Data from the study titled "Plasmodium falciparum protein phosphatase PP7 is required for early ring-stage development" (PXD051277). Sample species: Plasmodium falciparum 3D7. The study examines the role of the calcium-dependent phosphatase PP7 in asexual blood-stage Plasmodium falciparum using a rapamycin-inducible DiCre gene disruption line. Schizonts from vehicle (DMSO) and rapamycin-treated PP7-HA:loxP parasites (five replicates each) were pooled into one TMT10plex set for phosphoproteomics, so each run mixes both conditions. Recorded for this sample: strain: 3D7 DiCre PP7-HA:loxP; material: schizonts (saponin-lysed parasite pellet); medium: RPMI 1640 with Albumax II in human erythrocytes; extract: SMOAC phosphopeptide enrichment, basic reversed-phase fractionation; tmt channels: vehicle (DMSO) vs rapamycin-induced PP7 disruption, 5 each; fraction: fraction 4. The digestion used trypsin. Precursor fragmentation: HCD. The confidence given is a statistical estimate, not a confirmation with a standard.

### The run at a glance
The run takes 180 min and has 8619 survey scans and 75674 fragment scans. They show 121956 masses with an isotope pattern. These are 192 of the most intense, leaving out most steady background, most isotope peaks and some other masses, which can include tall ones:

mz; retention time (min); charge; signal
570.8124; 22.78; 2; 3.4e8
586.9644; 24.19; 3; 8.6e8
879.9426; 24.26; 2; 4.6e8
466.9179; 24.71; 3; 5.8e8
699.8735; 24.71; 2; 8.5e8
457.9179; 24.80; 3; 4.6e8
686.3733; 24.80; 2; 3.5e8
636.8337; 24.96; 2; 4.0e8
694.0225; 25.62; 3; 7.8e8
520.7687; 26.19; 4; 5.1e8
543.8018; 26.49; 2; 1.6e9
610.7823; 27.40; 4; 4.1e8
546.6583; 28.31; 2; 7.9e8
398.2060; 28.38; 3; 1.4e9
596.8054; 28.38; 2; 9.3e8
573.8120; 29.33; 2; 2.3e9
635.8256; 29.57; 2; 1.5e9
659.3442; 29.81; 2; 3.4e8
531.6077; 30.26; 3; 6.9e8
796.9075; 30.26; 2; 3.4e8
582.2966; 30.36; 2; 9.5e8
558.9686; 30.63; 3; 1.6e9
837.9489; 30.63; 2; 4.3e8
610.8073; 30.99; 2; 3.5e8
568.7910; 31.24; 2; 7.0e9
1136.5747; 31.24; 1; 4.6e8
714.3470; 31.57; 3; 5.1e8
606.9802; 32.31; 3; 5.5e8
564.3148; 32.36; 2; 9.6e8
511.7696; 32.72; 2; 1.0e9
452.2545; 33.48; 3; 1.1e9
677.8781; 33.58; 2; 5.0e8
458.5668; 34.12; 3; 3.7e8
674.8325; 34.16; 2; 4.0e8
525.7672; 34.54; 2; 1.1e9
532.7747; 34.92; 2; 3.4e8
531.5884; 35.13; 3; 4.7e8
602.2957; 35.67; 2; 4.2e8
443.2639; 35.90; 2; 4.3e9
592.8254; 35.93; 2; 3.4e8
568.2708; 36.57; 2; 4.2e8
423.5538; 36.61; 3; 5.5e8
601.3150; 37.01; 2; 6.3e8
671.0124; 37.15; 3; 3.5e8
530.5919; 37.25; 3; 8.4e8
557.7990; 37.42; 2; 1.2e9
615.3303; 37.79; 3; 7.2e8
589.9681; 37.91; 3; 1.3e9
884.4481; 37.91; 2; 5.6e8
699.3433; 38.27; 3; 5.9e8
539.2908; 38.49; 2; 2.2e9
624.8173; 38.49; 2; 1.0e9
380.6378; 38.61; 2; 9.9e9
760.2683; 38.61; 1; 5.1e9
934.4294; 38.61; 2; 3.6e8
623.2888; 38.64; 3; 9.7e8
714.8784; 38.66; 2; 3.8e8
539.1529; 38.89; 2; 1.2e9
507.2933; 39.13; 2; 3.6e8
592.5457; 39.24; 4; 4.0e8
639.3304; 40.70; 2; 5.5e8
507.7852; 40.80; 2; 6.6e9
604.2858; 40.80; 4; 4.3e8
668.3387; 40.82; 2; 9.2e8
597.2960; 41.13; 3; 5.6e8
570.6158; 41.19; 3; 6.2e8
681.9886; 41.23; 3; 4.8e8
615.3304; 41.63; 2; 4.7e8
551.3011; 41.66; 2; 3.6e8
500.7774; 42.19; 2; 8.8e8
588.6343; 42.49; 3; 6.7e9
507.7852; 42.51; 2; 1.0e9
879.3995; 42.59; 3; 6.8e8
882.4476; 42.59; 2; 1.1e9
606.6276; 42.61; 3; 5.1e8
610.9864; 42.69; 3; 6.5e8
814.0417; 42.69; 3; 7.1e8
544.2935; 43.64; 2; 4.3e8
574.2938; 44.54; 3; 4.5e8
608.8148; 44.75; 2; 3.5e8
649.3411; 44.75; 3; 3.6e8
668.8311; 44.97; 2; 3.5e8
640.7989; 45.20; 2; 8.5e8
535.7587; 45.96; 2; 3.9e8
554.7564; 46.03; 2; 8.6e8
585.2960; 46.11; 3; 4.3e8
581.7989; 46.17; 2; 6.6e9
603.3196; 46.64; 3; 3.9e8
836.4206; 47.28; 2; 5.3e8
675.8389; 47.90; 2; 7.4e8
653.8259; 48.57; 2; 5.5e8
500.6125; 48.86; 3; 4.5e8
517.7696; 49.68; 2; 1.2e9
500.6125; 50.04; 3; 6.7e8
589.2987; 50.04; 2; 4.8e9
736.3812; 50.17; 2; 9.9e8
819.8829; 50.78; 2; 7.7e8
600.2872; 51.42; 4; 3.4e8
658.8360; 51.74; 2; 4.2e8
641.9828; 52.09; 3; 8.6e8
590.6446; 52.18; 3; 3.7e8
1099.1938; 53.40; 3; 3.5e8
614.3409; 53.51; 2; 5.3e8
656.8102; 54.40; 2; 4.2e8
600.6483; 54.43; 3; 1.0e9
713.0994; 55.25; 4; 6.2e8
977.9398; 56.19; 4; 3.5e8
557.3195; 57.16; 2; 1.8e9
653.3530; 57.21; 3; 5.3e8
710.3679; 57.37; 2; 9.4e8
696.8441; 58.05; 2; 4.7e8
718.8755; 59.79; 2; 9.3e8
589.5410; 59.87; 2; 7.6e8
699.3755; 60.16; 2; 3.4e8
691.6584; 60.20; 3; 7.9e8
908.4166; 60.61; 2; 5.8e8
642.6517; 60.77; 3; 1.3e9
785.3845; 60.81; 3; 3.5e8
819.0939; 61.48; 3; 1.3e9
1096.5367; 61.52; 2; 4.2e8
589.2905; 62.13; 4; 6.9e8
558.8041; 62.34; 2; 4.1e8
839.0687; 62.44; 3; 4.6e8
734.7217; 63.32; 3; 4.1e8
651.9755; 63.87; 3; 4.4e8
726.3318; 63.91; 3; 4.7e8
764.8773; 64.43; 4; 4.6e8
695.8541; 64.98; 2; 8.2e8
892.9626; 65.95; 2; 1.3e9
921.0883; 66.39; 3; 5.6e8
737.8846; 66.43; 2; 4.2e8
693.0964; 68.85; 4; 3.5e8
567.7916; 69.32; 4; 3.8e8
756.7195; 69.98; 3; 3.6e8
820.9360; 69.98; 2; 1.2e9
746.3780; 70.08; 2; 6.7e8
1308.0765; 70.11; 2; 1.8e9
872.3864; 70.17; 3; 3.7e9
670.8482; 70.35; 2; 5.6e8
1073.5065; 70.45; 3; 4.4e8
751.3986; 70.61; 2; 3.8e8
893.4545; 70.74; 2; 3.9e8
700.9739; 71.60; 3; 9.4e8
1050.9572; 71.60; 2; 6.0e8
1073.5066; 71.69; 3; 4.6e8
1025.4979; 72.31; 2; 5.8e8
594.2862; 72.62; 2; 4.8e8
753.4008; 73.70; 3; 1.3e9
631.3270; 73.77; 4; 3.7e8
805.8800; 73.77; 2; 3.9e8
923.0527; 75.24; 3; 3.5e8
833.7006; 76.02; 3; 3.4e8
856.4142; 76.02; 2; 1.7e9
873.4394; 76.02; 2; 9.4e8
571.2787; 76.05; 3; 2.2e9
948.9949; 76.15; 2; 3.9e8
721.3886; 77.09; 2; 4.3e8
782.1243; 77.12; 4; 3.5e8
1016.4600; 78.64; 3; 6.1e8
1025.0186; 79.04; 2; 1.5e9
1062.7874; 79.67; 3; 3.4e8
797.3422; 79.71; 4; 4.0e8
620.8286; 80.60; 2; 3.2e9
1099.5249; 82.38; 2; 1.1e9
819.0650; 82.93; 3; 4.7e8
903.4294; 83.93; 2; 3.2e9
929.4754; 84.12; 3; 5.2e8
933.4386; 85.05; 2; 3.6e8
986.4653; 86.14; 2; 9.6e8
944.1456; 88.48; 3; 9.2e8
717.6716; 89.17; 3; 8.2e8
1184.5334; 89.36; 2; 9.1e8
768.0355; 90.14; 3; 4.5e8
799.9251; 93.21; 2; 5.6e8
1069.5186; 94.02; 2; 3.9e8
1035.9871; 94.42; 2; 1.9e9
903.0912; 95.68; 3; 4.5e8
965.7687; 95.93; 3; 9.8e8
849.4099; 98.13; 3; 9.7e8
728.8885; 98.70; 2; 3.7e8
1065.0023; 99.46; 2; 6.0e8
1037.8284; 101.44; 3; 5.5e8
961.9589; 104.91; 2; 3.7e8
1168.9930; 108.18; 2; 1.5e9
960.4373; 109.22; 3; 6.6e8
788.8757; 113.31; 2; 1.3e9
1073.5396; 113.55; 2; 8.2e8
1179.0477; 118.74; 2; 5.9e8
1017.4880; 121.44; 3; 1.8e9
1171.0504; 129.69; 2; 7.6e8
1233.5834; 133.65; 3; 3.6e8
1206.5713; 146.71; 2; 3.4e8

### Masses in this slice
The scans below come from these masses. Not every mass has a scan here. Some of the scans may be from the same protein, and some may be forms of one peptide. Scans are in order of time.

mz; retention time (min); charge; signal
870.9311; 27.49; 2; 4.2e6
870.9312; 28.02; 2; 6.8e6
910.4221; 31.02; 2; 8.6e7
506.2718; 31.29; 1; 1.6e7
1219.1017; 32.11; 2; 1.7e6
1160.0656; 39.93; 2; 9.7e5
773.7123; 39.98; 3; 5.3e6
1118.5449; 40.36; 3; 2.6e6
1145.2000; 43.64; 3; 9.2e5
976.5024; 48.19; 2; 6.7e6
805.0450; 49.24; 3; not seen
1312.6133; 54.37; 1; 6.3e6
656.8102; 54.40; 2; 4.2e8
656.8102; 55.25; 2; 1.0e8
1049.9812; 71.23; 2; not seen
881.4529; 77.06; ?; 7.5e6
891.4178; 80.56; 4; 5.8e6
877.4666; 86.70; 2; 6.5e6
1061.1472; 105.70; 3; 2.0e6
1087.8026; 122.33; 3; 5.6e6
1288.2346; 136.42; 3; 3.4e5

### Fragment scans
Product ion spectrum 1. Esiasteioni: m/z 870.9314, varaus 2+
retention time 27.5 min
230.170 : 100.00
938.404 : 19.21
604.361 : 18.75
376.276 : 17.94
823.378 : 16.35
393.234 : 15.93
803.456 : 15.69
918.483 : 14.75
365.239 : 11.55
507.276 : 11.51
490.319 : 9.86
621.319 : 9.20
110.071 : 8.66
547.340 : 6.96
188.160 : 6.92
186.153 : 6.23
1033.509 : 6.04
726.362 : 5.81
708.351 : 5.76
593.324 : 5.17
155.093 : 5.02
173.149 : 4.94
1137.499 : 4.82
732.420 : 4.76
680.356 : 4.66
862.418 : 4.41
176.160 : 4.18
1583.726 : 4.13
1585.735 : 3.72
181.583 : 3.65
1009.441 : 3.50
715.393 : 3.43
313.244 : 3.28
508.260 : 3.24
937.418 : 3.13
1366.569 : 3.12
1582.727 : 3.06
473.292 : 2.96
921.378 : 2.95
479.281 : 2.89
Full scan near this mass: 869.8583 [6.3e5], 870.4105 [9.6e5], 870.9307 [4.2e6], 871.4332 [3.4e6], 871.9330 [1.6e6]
Top hit: [+229.1629]-YNNSN[+0.9840]DAQGGNK[+229.1629]
Est. probability: 99%
From: RNA-binding protein, putative (PF3D7_0823200, Q8IB66)
Identified fragments:
230.170 → intact tag
938.404 → b6
604.361 → y4
376.276 → y1
823.378 → b5
393.234 → b1
803.456 → y6
918.483 → y7
365.239 → a1
507.276 → b2
490.319 → y2
621.319 → b3
547.340 → y3
1033.509 → y8
708.351 → b4
593.324 → a3
1137.499 → b8
732.420 → y5
680.356 → a4
862.418 → precursor-NH3 2+
1009.441 → b7
715.393 → y5-NH3
473.292 → y2-NH3
921.378 → b6-NH3
479.281 → a2

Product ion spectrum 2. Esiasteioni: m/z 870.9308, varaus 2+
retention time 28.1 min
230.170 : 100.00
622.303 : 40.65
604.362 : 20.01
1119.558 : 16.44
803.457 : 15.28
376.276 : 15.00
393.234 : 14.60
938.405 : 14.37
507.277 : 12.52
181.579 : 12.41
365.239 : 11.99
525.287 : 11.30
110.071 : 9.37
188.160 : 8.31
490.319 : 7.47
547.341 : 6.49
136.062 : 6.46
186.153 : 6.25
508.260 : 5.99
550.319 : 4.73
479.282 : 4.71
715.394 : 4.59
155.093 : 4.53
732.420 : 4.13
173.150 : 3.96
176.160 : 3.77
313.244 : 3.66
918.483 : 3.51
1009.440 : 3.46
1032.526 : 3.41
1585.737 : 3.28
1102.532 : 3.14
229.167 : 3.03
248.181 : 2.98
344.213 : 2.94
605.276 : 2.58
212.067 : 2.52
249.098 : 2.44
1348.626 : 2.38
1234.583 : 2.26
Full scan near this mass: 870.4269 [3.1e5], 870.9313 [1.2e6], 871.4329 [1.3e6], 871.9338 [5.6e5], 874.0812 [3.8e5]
Same precursor as scan 1. A modification may sit on another residue here, which would move the fragments between the two sites. The peaks in common include scan 1's b7, y1, y2, y3, y4, y5, y6 and y7.
Top hit: [+229.1629]-YNN[+0.9840]SNDAQGGNK[+229.1629]
Est. probability: 99%
From: RNA-binding protein, putative (PF3D7_0823200, Q8IB66)
Identified fragments:
230.170 → intact tag
622.303 → b3
604.362 → y4
1119.558 → y9
803.457 → y6
376.276 → y1
393.234 → b1
938.405 → b6
507.277 → b2
365.239 → a1
490.319 → y2
547.341 → y3
479.282 → a2
715.394 → y5-NH3
732.420 → y5
918.483 → y7
1009.440 → b7
1032.526 → y8
1102.532 → y9-NH3
605.276 → b3-NH3
1348.626 → y11
1234.583 → y10

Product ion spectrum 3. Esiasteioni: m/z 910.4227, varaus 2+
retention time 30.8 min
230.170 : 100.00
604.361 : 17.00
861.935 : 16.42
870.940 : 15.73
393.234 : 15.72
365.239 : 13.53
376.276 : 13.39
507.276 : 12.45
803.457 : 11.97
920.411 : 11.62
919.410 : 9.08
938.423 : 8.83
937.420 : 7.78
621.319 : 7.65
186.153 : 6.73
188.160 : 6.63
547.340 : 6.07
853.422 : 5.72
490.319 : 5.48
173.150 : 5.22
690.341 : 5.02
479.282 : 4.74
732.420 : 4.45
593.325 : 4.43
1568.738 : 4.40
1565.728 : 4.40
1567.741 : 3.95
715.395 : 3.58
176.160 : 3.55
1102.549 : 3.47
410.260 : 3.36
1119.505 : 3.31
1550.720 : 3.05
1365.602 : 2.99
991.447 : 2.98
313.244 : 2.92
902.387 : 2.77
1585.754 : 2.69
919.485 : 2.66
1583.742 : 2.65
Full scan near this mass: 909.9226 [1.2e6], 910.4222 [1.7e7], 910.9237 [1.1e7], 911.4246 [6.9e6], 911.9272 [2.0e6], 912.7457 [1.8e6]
Against scan 1, this peptide measures about 78.98 Da heavier. Recurring here: that scan's b2, b3, y1, y2, y3, y4, y5 and y6.
Top hit: [+229.1629]-YNNS[+79.9663]NDAQGGNK[+229.1629]
Est. probability: 99%
From: RNA-binding protein, putative (PF3D7_0823200, Q8IB66)
Identified fragments:
230.170 → intact tag
604.361 → y4
393.234 → b1
365.239 → a1
376.276 → y1
507.276 → b2
803.457 → y6
919.410 → b6-H3PO4
621.319 → b3
547.340 → y3
490.319 → y2
690.341 → b4-H3PO4
479.282 → a2
732.420 → y5
593.325 → a3
715.395 → y5-NH3

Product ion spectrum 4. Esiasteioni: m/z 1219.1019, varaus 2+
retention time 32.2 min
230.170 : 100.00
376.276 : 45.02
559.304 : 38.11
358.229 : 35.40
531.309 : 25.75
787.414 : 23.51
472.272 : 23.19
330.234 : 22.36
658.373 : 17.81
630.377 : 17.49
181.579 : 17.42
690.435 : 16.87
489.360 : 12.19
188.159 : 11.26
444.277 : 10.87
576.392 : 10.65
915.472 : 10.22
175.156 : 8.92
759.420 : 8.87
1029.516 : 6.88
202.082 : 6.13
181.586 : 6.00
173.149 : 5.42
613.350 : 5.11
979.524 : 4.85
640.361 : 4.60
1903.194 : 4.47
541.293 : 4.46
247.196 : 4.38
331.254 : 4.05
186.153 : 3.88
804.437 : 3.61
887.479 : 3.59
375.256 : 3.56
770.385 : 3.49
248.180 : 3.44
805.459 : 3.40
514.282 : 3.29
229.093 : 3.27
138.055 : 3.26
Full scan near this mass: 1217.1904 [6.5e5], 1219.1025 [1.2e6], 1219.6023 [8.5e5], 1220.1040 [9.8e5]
Top hit: [+229.1629]-QNSVEQNNNSNSSDNSIK[+229.1629]
Est. probability: 99%
From: Serine repeat antigen 9 (PF3D7_0902800, Q8I3C0)
Identified fragments:
230.170 → intact tag
376.276 → y1
559.304 → b3
358.229 → b1
531.309 → a3
787.414 → b5
472.272 → b2
330.234 → a1
658.373 → b4
630.377 → a4
690.435 → y4
489.360 → y2
444.277 → a2
576.392 → y3
915.472 → b6
759.420 → a5
1029.516 → b7
202.082 → NS internal
979.524 → y7
640.361 → b4-H2O
541.293 → b3-H2O
887.479 → a6
770.385 → b5-NH3
805.459 → y5
229.093 → NN internal

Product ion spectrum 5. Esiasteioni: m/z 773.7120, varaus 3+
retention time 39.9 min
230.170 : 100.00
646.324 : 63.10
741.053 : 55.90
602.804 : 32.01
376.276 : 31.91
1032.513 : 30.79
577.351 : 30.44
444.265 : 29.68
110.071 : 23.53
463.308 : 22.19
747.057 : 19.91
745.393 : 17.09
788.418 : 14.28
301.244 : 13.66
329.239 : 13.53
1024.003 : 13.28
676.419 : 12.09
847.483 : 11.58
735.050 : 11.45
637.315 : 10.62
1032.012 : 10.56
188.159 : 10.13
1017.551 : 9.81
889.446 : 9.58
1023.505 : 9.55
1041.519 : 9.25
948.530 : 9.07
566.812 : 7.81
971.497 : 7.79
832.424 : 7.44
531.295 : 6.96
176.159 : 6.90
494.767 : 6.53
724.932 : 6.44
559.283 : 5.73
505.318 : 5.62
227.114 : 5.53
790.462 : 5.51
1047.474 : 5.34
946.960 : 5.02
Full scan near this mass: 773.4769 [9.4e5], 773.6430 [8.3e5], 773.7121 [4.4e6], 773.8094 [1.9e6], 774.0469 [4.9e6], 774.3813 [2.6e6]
Top hit: [+229.1629]-VDSDVSRTDS[+79.9663]TGNVNSK[+229.1629]
Est. probability: 98%
From: Serine repeat antigen 9 (PF3D7_0902800, Q8I3C0)
Identified fragments:
230.170 → intact tag
646.324 → b4
741.053 → precursor-H3PO4 3+
602.804 → b9 2+
376.276 → y1
577.351 → y3
444.265 → b2
463.308 → y2
745.393 → b5
788.418 → y13-H3PO4 2+
301.244 → a1
329.239 → b1
676.419 → y4
847.483 → y6
637.315 → b10-H3PO4 2+
1017.551 → y8-H3PO4
889.446 → y15-H3PO4 2+
948.530 → y7
971.497 → b7-NH3
832.424 → b6
531.295 → b3
494.767 → b7 2+
790.462 → y5
946.960 → y16-H3PO4 2+

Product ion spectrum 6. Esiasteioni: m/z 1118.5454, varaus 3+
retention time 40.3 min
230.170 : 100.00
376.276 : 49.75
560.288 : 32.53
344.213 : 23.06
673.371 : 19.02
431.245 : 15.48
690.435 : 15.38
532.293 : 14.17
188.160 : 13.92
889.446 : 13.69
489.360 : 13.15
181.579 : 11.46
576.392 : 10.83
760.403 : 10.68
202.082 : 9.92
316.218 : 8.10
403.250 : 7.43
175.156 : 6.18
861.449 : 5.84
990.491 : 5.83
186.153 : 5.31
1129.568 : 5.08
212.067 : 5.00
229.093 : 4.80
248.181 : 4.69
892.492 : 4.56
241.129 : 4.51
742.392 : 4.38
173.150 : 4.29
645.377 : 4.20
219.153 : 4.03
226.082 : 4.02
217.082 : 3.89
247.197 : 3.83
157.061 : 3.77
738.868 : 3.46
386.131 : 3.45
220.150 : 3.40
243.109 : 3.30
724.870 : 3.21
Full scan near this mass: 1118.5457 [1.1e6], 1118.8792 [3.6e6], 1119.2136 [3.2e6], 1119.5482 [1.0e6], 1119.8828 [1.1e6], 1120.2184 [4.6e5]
Against scan 4, this peptide measures about 916.43 Da heavier. Shared peaks include scan 4's y1, y2, y3 and y4.
Top hit: [+229.1629]-NSELSETRQNSVEQNNNSNSSDNSIK[+229.1629]
Est. probability: 90%
From: Serine repeat antigen 9 (PF3D7_0902800, Q8I3C0)
Identified fragments:
230.170 → intact tag
376.276 → y1
560.288 → b3
344.213 → b1
673.371 → b4
431.245 → b2
690.435 → y4
532.293 → a3
889.446 → b6
489.360 → y2
576.392 → y3
760.403 → b5
202.082 → NS internal
316.218 → a1
403.250 → a2
861.449 → a6
990.491 → b7
1129.568 → b8-NH3
229.093 → NN internal
892.492 → y6
742.392 → b5-H2O
645.377 → a4
217.082 → SE internal
243.109 → QN internal

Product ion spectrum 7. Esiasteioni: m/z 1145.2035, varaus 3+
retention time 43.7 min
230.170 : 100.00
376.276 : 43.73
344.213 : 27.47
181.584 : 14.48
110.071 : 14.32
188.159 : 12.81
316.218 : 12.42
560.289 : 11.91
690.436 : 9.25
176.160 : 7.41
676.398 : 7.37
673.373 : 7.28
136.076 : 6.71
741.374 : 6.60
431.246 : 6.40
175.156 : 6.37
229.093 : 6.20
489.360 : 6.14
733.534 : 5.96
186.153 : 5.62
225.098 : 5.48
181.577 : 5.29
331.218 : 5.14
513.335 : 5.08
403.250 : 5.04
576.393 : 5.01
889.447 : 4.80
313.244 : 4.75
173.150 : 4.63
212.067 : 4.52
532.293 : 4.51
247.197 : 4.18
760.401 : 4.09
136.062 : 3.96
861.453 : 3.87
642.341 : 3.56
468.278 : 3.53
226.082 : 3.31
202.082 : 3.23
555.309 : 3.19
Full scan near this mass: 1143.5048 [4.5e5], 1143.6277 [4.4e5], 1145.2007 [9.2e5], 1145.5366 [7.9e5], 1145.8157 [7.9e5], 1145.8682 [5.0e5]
Top hit: [+229.1629]-NSELSETRQNSVEQNNNSNSS[+79.9663]DNSIK[+229.1629]
Est. probability: 30%
Alternatives: [+229.1629]-NSELSETRQNSVEQNNNS[+79.9663]NSSDNSIK[+229.1629] (confidence 25%); [+229.1629]-NSELSETRQNSVEQNNNSNS[+79.9663]SDNSIK[+229.1629] (confidence 25%); [+229.1629]-NSELSETRQNS[+79.9663]VEQNNNSNSSDNSIK[+229.1629] (confidence 10%); another sequence or form (confidence 10%)
From: Serine repeat antigen 9 (PF3D7_0902800, Q8I3C0)
Identified fragments under the best match:
230.170 → intact tag
376.276 → y1
344.213 → b1
316.218 → a1
560.289 → b3
690.436 → y4
673.373 → b4
431.246 → b2
489.360 → y2
403.250 → a2
576.393 → y3
889.447 → b6
532.293 → a3
760.401 → b5
861.453 → a6

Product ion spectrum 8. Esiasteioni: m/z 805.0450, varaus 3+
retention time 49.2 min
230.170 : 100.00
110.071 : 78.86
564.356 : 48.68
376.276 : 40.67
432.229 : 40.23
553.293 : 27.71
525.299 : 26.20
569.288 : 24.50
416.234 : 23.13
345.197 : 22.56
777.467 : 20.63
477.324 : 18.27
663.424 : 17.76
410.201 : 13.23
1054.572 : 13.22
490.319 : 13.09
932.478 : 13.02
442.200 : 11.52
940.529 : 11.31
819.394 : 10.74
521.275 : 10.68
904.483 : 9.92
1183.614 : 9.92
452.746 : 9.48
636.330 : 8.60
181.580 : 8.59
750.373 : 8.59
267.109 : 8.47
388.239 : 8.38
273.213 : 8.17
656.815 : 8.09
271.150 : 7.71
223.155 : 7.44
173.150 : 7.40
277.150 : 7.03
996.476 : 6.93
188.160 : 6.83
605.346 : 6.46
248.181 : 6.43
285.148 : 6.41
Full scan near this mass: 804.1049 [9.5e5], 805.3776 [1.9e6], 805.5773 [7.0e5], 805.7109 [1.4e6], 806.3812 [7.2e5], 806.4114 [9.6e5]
Top hit: [+229.1629]-DQYNLFT[+79.9663]AY[+79.9663]EVM[+15.9949]RK[+229.1629] with an M+1 precursor
Est. probability: 35%
Alternatives: another sequence or form (confidence 65%)
From: Divalent metal transporter 1 (FVRT1, Q8I3M7), if the peptide is right
Identified fragments:
230.170 → intact tag
376.276 → y1
345.197 → b1
636.330 → b3
750.373 → b4

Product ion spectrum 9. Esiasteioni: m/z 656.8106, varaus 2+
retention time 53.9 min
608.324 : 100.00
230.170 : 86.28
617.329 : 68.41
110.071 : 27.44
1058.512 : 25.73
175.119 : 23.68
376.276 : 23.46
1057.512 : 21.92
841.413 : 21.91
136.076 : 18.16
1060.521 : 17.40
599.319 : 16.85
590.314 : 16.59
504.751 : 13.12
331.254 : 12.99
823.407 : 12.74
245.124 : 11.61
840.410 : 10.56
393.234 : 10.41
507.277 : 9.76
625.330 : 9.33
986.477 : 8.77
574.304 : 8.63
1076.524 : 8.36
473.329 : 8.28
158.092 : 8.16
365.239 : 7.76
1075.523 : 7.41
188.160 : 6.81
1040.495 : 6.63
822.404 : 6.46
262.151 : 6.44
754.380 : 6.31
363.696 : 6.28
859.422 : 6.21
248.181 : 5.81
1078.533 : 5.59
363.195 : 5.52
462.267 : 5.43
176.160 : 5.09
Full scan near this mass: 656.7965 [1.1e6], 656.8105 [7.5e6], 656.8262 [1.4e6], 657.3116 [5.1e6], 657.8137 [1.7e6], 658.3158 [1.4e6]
Top hit: [+229.1629]-YNT[+79.9663]YSISR
Est. probability: 98%
From: RNA-binding protein, putative (PF3D7_0823200, Q8IB66)
Identified fragments:
230.170 → intact tag
175.119 → y1
136.076 → Y immonium
590.314 → b3-H3PO4
245.124 → y2-NH3
840.410 → b5-H3PO4
393.234 → b1
507.277 → b2
625.330 → y5
158.092 → y1-NH3
365.239 → a1
822.404 → y7-H3PO4
262.151 → y2
462.267 → y4

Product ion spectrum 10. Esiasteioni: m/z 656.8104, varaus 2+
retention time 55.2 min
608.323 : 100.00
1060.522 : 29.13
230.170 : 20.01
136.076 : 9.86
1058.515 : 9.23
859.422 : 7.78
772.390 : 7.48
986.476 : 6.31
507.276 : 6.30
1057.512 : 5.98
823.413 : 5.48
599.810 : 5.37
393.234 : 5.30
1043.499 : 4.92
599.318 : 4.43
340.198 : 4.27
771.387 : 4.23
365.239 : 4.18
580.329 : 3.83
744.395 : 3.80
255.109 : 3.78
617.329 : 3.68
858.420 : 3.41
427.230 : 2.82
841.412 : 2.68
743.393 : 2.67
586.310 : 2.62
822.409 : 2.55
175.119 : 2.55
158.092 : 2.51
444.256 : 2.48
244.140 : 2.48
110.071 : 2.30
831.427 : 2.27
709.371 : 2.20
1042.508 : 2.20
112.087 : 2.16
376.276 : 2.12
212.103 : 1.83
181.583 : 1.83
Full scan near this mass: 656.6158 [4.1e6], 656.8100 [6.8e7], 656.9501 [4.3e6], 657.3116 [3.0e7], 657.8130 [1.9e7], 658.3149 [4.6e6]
Same precursor as scan 9. A modification may sit on another residue here, which would move the fragments between the two sites. Shared peaks include scan 9's b1, b2 and y1.
Top hit: [+229.1629]-YNTYSIS[+79.9663]R
Est. probability: 99%
From: RNA-binding protein, putative (PF3D7_0823200, Q8IB66)
Identified fragments:
608.323 → b3
230.170 → intact tag
136.076 → Y immonium
507.276 → b2
393.234 → b1
771.387 → b4
365.239 → a1
580.329 → a3
858.420 → b5
743.393 → a4
822.409 → y7-H3PO4
175.119 → y1
158.092 → y1-NH3
444.256 → y4-H3PO4
244.140 → y2-H3PO4
112.087 → R-NH3 immonium

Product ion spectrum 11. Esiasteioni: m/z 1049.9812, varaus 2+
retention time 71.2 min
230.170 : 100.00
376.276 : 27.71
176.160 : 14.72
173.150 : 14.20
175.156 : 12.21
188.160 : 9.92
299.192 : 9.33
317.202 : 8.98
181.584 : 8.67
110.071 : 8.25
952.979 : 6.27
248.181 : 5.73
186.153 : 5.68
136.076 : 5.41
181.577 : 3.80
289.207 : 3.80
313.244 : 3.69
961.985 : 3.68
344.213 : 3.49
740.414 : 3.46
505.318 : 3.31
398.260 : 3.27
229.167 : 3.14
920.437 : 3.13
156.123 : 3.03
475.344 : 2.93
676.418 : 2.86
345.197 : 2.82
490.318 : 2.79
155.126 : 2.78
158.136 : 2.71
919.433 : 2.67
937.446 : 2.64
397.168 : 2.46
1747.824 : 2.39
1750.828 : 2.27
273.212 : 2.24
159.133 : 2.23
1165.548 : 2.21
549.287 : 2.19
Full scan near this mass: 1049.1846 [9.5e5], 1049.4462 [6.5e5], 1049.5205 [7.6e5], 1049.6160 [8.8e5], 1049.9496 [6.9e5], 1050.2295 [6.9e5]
Top hit: [+229.1629]-S[+79.9663]VNYEDVM[+15.9949]C[+57.0215]SNVK[+229.1629]
Est. probability: 90%
Alternatives: [+229.1629]-SVNYEDVM[+15.9949]C[+57.0215]S[+79.9663]NVK[+229.1629] (confidence 5%)
From: Divalent metal transporter 1 (FVRT1, Q8I3M7)
Identified fragments under the best match:
230.170 → intact tag
376.276 → y1
136.076 → Y immonium
398.260 → b2-H3PO4
475.344 → y2
676.418 → y4
919.433 → b6-H3PO4
397.168 → b1
1165.548 → b8-H3PO4

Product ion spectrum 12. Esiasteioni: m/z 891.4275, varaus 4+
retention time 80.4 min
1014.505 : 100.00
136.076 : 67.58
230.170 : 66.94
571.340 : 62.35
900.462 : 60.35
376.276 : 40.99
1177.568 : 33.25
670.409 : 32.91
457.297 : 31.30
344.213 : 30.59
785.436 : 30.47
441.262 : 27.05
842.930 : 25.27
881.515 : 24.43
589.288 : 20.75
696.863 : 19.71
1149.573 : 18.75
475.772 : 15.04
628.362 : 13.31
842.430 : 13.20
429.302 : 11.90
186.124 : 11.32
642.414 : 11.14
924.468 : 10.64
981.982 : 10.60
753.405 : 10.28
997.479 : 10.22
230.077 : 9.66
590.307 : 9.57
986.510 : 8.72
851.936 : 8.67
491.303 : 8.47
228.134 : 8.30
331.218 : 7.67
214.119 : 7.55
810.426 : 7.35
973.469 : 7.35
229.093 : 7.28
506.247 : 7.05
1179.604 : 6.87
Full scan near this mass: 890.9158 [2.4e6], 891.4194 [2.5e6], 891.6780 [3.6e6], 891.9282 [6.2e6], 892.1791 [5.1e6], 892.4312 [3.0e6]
Top hit: unassigned

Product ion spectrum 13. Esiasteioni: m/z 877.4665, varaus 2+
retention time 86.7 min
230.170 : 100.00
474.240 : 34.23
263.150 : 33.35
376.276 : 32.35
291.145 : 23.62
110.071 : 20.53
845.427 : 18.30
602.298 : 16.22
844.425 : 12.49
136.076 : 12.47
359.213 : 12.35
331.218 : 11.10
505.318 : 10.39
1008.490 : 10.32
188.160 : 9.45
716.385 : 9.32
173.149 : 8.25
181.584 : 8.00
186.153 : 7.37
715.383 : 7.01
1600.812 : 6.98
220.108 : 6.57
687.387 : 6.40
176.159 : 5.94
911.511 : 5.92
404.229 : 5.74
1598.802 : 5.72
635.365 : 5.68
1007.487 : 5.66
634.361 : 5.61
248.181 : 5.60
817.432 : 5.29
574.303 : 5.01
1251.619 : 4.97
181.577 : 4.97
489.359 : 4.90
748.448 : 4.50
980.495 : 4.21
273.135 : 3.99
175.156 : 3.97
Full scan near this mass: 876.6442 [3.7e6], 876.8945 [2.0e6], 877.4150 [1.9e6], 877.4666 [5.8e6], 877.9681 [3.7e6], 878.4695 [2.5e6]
Top hit: [+229.1629]-EDQLEYLEEK[+229.1629]
Est. probability: 99%
From: Heat shock protein 90 (PF3D7_0708400, Q8IC05)
Identified fragments:
230.170 → intact tag
474.240 → b2
376.276 → y1
602.298 → b3
844.425 → b5
136.076 → Y immonium
359.213 → b1
331.218 → a1
505.318 → y2
715.383 → b4
687.387 → a4
1007.487 → b6
634.361 → y3
574.303 → a3

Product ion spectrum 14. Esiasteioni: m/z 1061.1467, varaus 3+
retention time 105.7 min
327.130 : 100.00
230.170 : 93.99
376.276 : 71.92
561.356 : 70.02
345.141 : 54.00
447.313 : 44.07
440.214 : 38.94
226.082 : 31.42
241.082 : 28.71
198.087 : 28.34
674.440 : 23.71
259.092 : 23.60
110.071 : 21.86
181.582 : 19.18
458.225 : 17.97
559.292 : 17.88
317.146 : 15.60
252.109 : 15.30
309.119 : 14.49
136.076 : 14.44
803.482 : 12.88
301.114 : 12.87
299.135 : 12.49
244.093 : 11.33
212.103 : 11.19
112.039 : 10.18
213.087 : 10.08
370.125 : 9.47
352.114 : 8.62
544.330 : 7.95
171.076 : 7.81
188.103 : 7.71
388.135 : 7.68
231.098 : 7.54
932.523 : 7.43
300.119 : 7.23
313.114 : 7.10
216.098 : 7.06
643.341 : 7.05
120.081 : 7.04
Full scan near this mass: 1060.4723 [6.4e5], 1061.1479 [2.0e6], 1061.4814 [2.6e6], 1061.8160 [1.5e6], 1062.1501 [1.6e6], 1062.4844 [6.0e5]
Top hit: [+42.0106]-SNTLISNES[+79.9663]VHNSEVEEEEEEINAK[+229.1629]
Est. probability: 30%
Alternatives: [+42.0106]-SNTLISNESVHNS[+79.9663]EVEEEEEEINAK[+229.1629] (confidence 30%); [+42.0106]-SNTLIS[+79.9663]NESVHNSEVEEEEEEINAK[+229.1629] (confidence 25%)
From: H/ACA ribonucleoprotein complex subunit 2 (PF3D7_1123900, Q8IIC4)
Identified fragments under the best match:
327.130 → b3-H2O
230.170 → intact tag
376.276 → y1
561.356 → y3
345.141 → b3
447.313 → y2
440.214 → b4-H2O
226.082 → b2-H2O
241.082 → EE-H2O internal
674.440 → y4
259.092 → EE internal
110.071 → H immonium
458.225 → b4
317.146 → a3
252.109 → HN internal
803.482 → y5
244.093 → b2
370.125 → EEE-H2O internal
544.330 → y3-NH3
388.135 → EEE internal
231.098 → EE-CO internal
932.523 → y6
216.098 → a2

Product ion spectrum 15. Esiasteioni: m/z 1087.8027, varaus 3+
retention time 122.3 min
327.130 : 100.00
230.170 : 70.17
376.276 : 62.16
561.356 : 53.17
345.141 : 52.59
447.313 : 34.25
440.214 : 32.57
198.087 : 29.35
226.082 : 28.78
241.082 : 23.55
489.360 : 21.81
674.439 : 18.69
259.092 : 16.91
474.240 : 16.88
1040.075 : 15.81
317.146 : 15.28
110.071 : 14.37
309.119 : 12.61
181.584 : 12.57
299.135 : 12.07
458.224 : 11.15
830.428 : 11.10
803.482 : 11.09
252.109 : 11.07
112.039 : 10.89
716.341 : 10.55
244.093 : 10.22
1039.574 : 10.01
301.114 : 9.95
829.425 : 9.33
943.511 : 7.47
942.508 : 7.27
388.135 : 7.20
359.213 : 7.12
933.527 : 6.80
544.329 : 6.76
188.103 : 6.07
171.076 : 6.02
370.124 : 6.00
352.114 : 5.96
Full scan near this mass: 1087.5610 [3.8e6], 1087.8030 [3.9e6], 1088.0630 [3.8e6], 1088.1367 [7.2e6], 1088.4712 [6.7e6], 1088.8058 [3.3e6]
Top hit: [+42.0106]-SNTLIS[+79.9663]NES[+79.9663]VHNSEVEEEEEEINAK[+229.1629]
Est. probability: 30%
Alternatives: [+42.0106]-SNTLIS[+79.9663]NESVHNS[+79.9663]EVEEEEEEINAK[+229.1629] (confidence 30%); [+42.0106]-SNTLISNES[+79.9663]VHNS[+79.9663]EVEEEEEEINAK[+229.1629] (confidence 30%)
From: H/ACA ribonucleoprotein complex subunit 2 (PF3D7_1123900, Q8IIC4)
Identified fragments under the best match:
327.130 → b3-H2O
230.170 → intact tag
376.276 → y1
561.356 → y3
345.141 → b3
447.313 → y2
440.214 → b4-H2O
226.082 → b2-H2O
241.082 → EE-H2O internal
674.439 → y4
259.092 → EE internal
317.146 → a3
110.071 → H immonium
458.224 → b4
803.482 → y5
252.109 → HN internal
716.341 → y10-NH3 2+
244.093 → b2
388.135 → EEE internal
544.329 → y3-NH3
370.124 → EEE-H2O internal

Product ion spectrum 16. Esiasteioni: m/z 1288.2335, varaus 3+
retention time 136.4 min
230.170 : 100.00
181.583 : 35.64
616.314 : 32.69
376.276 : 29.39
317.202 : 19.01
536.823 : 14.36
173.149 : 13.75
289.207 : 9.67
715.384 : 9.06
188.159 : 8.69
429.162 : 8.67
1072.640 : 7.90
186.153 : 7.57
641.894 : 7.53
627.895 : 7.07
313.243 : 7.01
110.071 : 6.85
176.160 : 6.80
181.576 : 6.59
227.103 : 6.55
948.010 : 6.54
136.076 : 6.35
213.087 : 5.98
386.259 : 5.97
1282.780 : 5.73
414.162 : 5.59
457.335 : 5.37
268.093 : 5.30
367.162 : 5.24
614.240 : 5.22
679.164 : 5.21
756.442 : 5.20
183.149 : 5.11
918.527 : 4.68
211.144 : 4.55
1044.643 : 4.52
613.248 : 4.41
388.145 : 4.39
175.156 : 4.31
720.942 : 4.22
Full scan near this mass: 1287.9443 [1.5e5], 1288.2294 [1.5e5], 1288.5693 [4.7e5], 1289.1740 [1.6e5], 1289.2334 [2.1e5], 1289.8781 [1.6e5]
Top hit: no peptide assigned

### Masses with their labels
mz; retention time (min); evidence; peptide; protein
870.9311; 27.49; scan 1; [+229.1629]-YNNSN[+0.9840]DAQGGNK[+229.1629]; RNA-binding protein, putative (Q8IB66)
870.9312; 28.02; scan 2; [+229.1629]-YNN[+0.9840]SNDAQGGNK[+229.1629]; RNA-binding protein, putative (Q8IB66)
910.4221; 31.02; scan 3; [+229.1629]-YNNS[+79.9663]NDAQGGNK[+229.1629]; RNA-binding protein, putative (Q8IB66)
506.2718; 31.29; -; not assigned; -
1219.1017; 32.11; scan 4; [+229.1629]-QNSVEQNNNSNSSDNSIK[+229.1629]; Serine repeat antigen 9 (Q8I3C0)
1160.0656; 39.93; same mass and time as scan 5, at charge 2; [+229.1629]-VDSDVSRTDS[+79.9663]TGNVNSK[+229.1629]; Serine repeat antigen 9 (Q8I3C0)
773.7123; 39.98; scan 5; [+229.1629]-VDSDVSRTDS[+79.9663]TGNVNSK[+229.1629]; Serine repeat antigen 9 (Q8I3C0)
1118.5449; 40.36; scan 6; [+229.1629]-NSELSETRQNSVEQNNNSNSSDNSIK[+229.1629]; Serine repeat antigen 9 (Q8I3C0)
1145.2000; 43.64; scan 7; [+229.1629]-NSELSETRQNSVEQNNNSNSS[+79.9663]DNSIK[+229.1629] (site uncertain); Serine repeat antigen 9 (Q8I3C0)
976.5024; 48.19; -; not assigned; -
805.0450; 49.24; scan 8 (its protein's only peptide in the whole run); [+229.1629]-DQYNLFT[+79.9663]AY[+79.9663]EVM[+15.9949]RK[+229.1629] with an M+1 precursor (only a guess); FVRT1, if the peptide is right (rests on one peptide)
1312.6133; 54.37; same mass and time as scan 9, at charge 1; [+229.1629]-YNT[+79.9663]YSISR; RNA-binding protein, putative (Q8IB66)
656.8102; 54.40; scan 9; [+229.1629]-YNT[+79.9663]YSISR; RNA-binding protein, putative (Q8IB66)
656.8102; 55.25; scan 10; [+229.1629]-YNTYSIS[+79.9663]R; RNA-binding protein, putative (Q8IB66)
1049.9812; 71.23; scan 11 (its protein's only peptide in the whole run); [+229.1629]-S[+79.9663]VNYEDVM[+15.9949]C[+57.0215]SNVK[+229.1629] (site uncertain); FVRT1 (rests on one peptide)
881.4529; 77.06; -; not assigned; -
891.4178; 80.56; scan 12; not assigned; -
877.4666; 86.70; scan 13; [+229.1629]-EDQLEYLEEK[+229.1629]; Heat shock protein 90 (Q8IC05)
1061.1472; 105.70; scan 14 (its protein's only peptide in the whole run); [+42.0106]-SNTLISNES[+79.9663]VHNSEVEEEEEEINAK[+229.1629] (site uncertain); H/ACA ribonucleoprotein complex subunit 2 (Q8IIC4) (rests on one peptide)
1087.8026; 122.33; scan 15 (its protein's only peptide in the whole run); [+42.0106]-SNTLIS[+79.9663]NES[+79.9663]VHNSEVEEEEEEINAK[+229.1629] (site uncertain); H/ACA ribonucleoprotein complex subunit 2 (Q8IIC4) (rests on one peptide)
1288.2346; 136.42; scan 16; not assigned; -

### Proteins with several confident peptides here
- Scans 1, 2, 3, 9 and 10: 2 peptides of RNA-binding protein, putative (PF3D7_0823200, Q8IB66). These scans cover residues 89-100 and 279-286 of its 286 residues.
- Scans 4, 5, 6 and 7: 3 peptides of Serine repeat antigen 9 (PF3D7_0902800, Q8I3C0). These scans cover residues 64-106 of its 932 residues.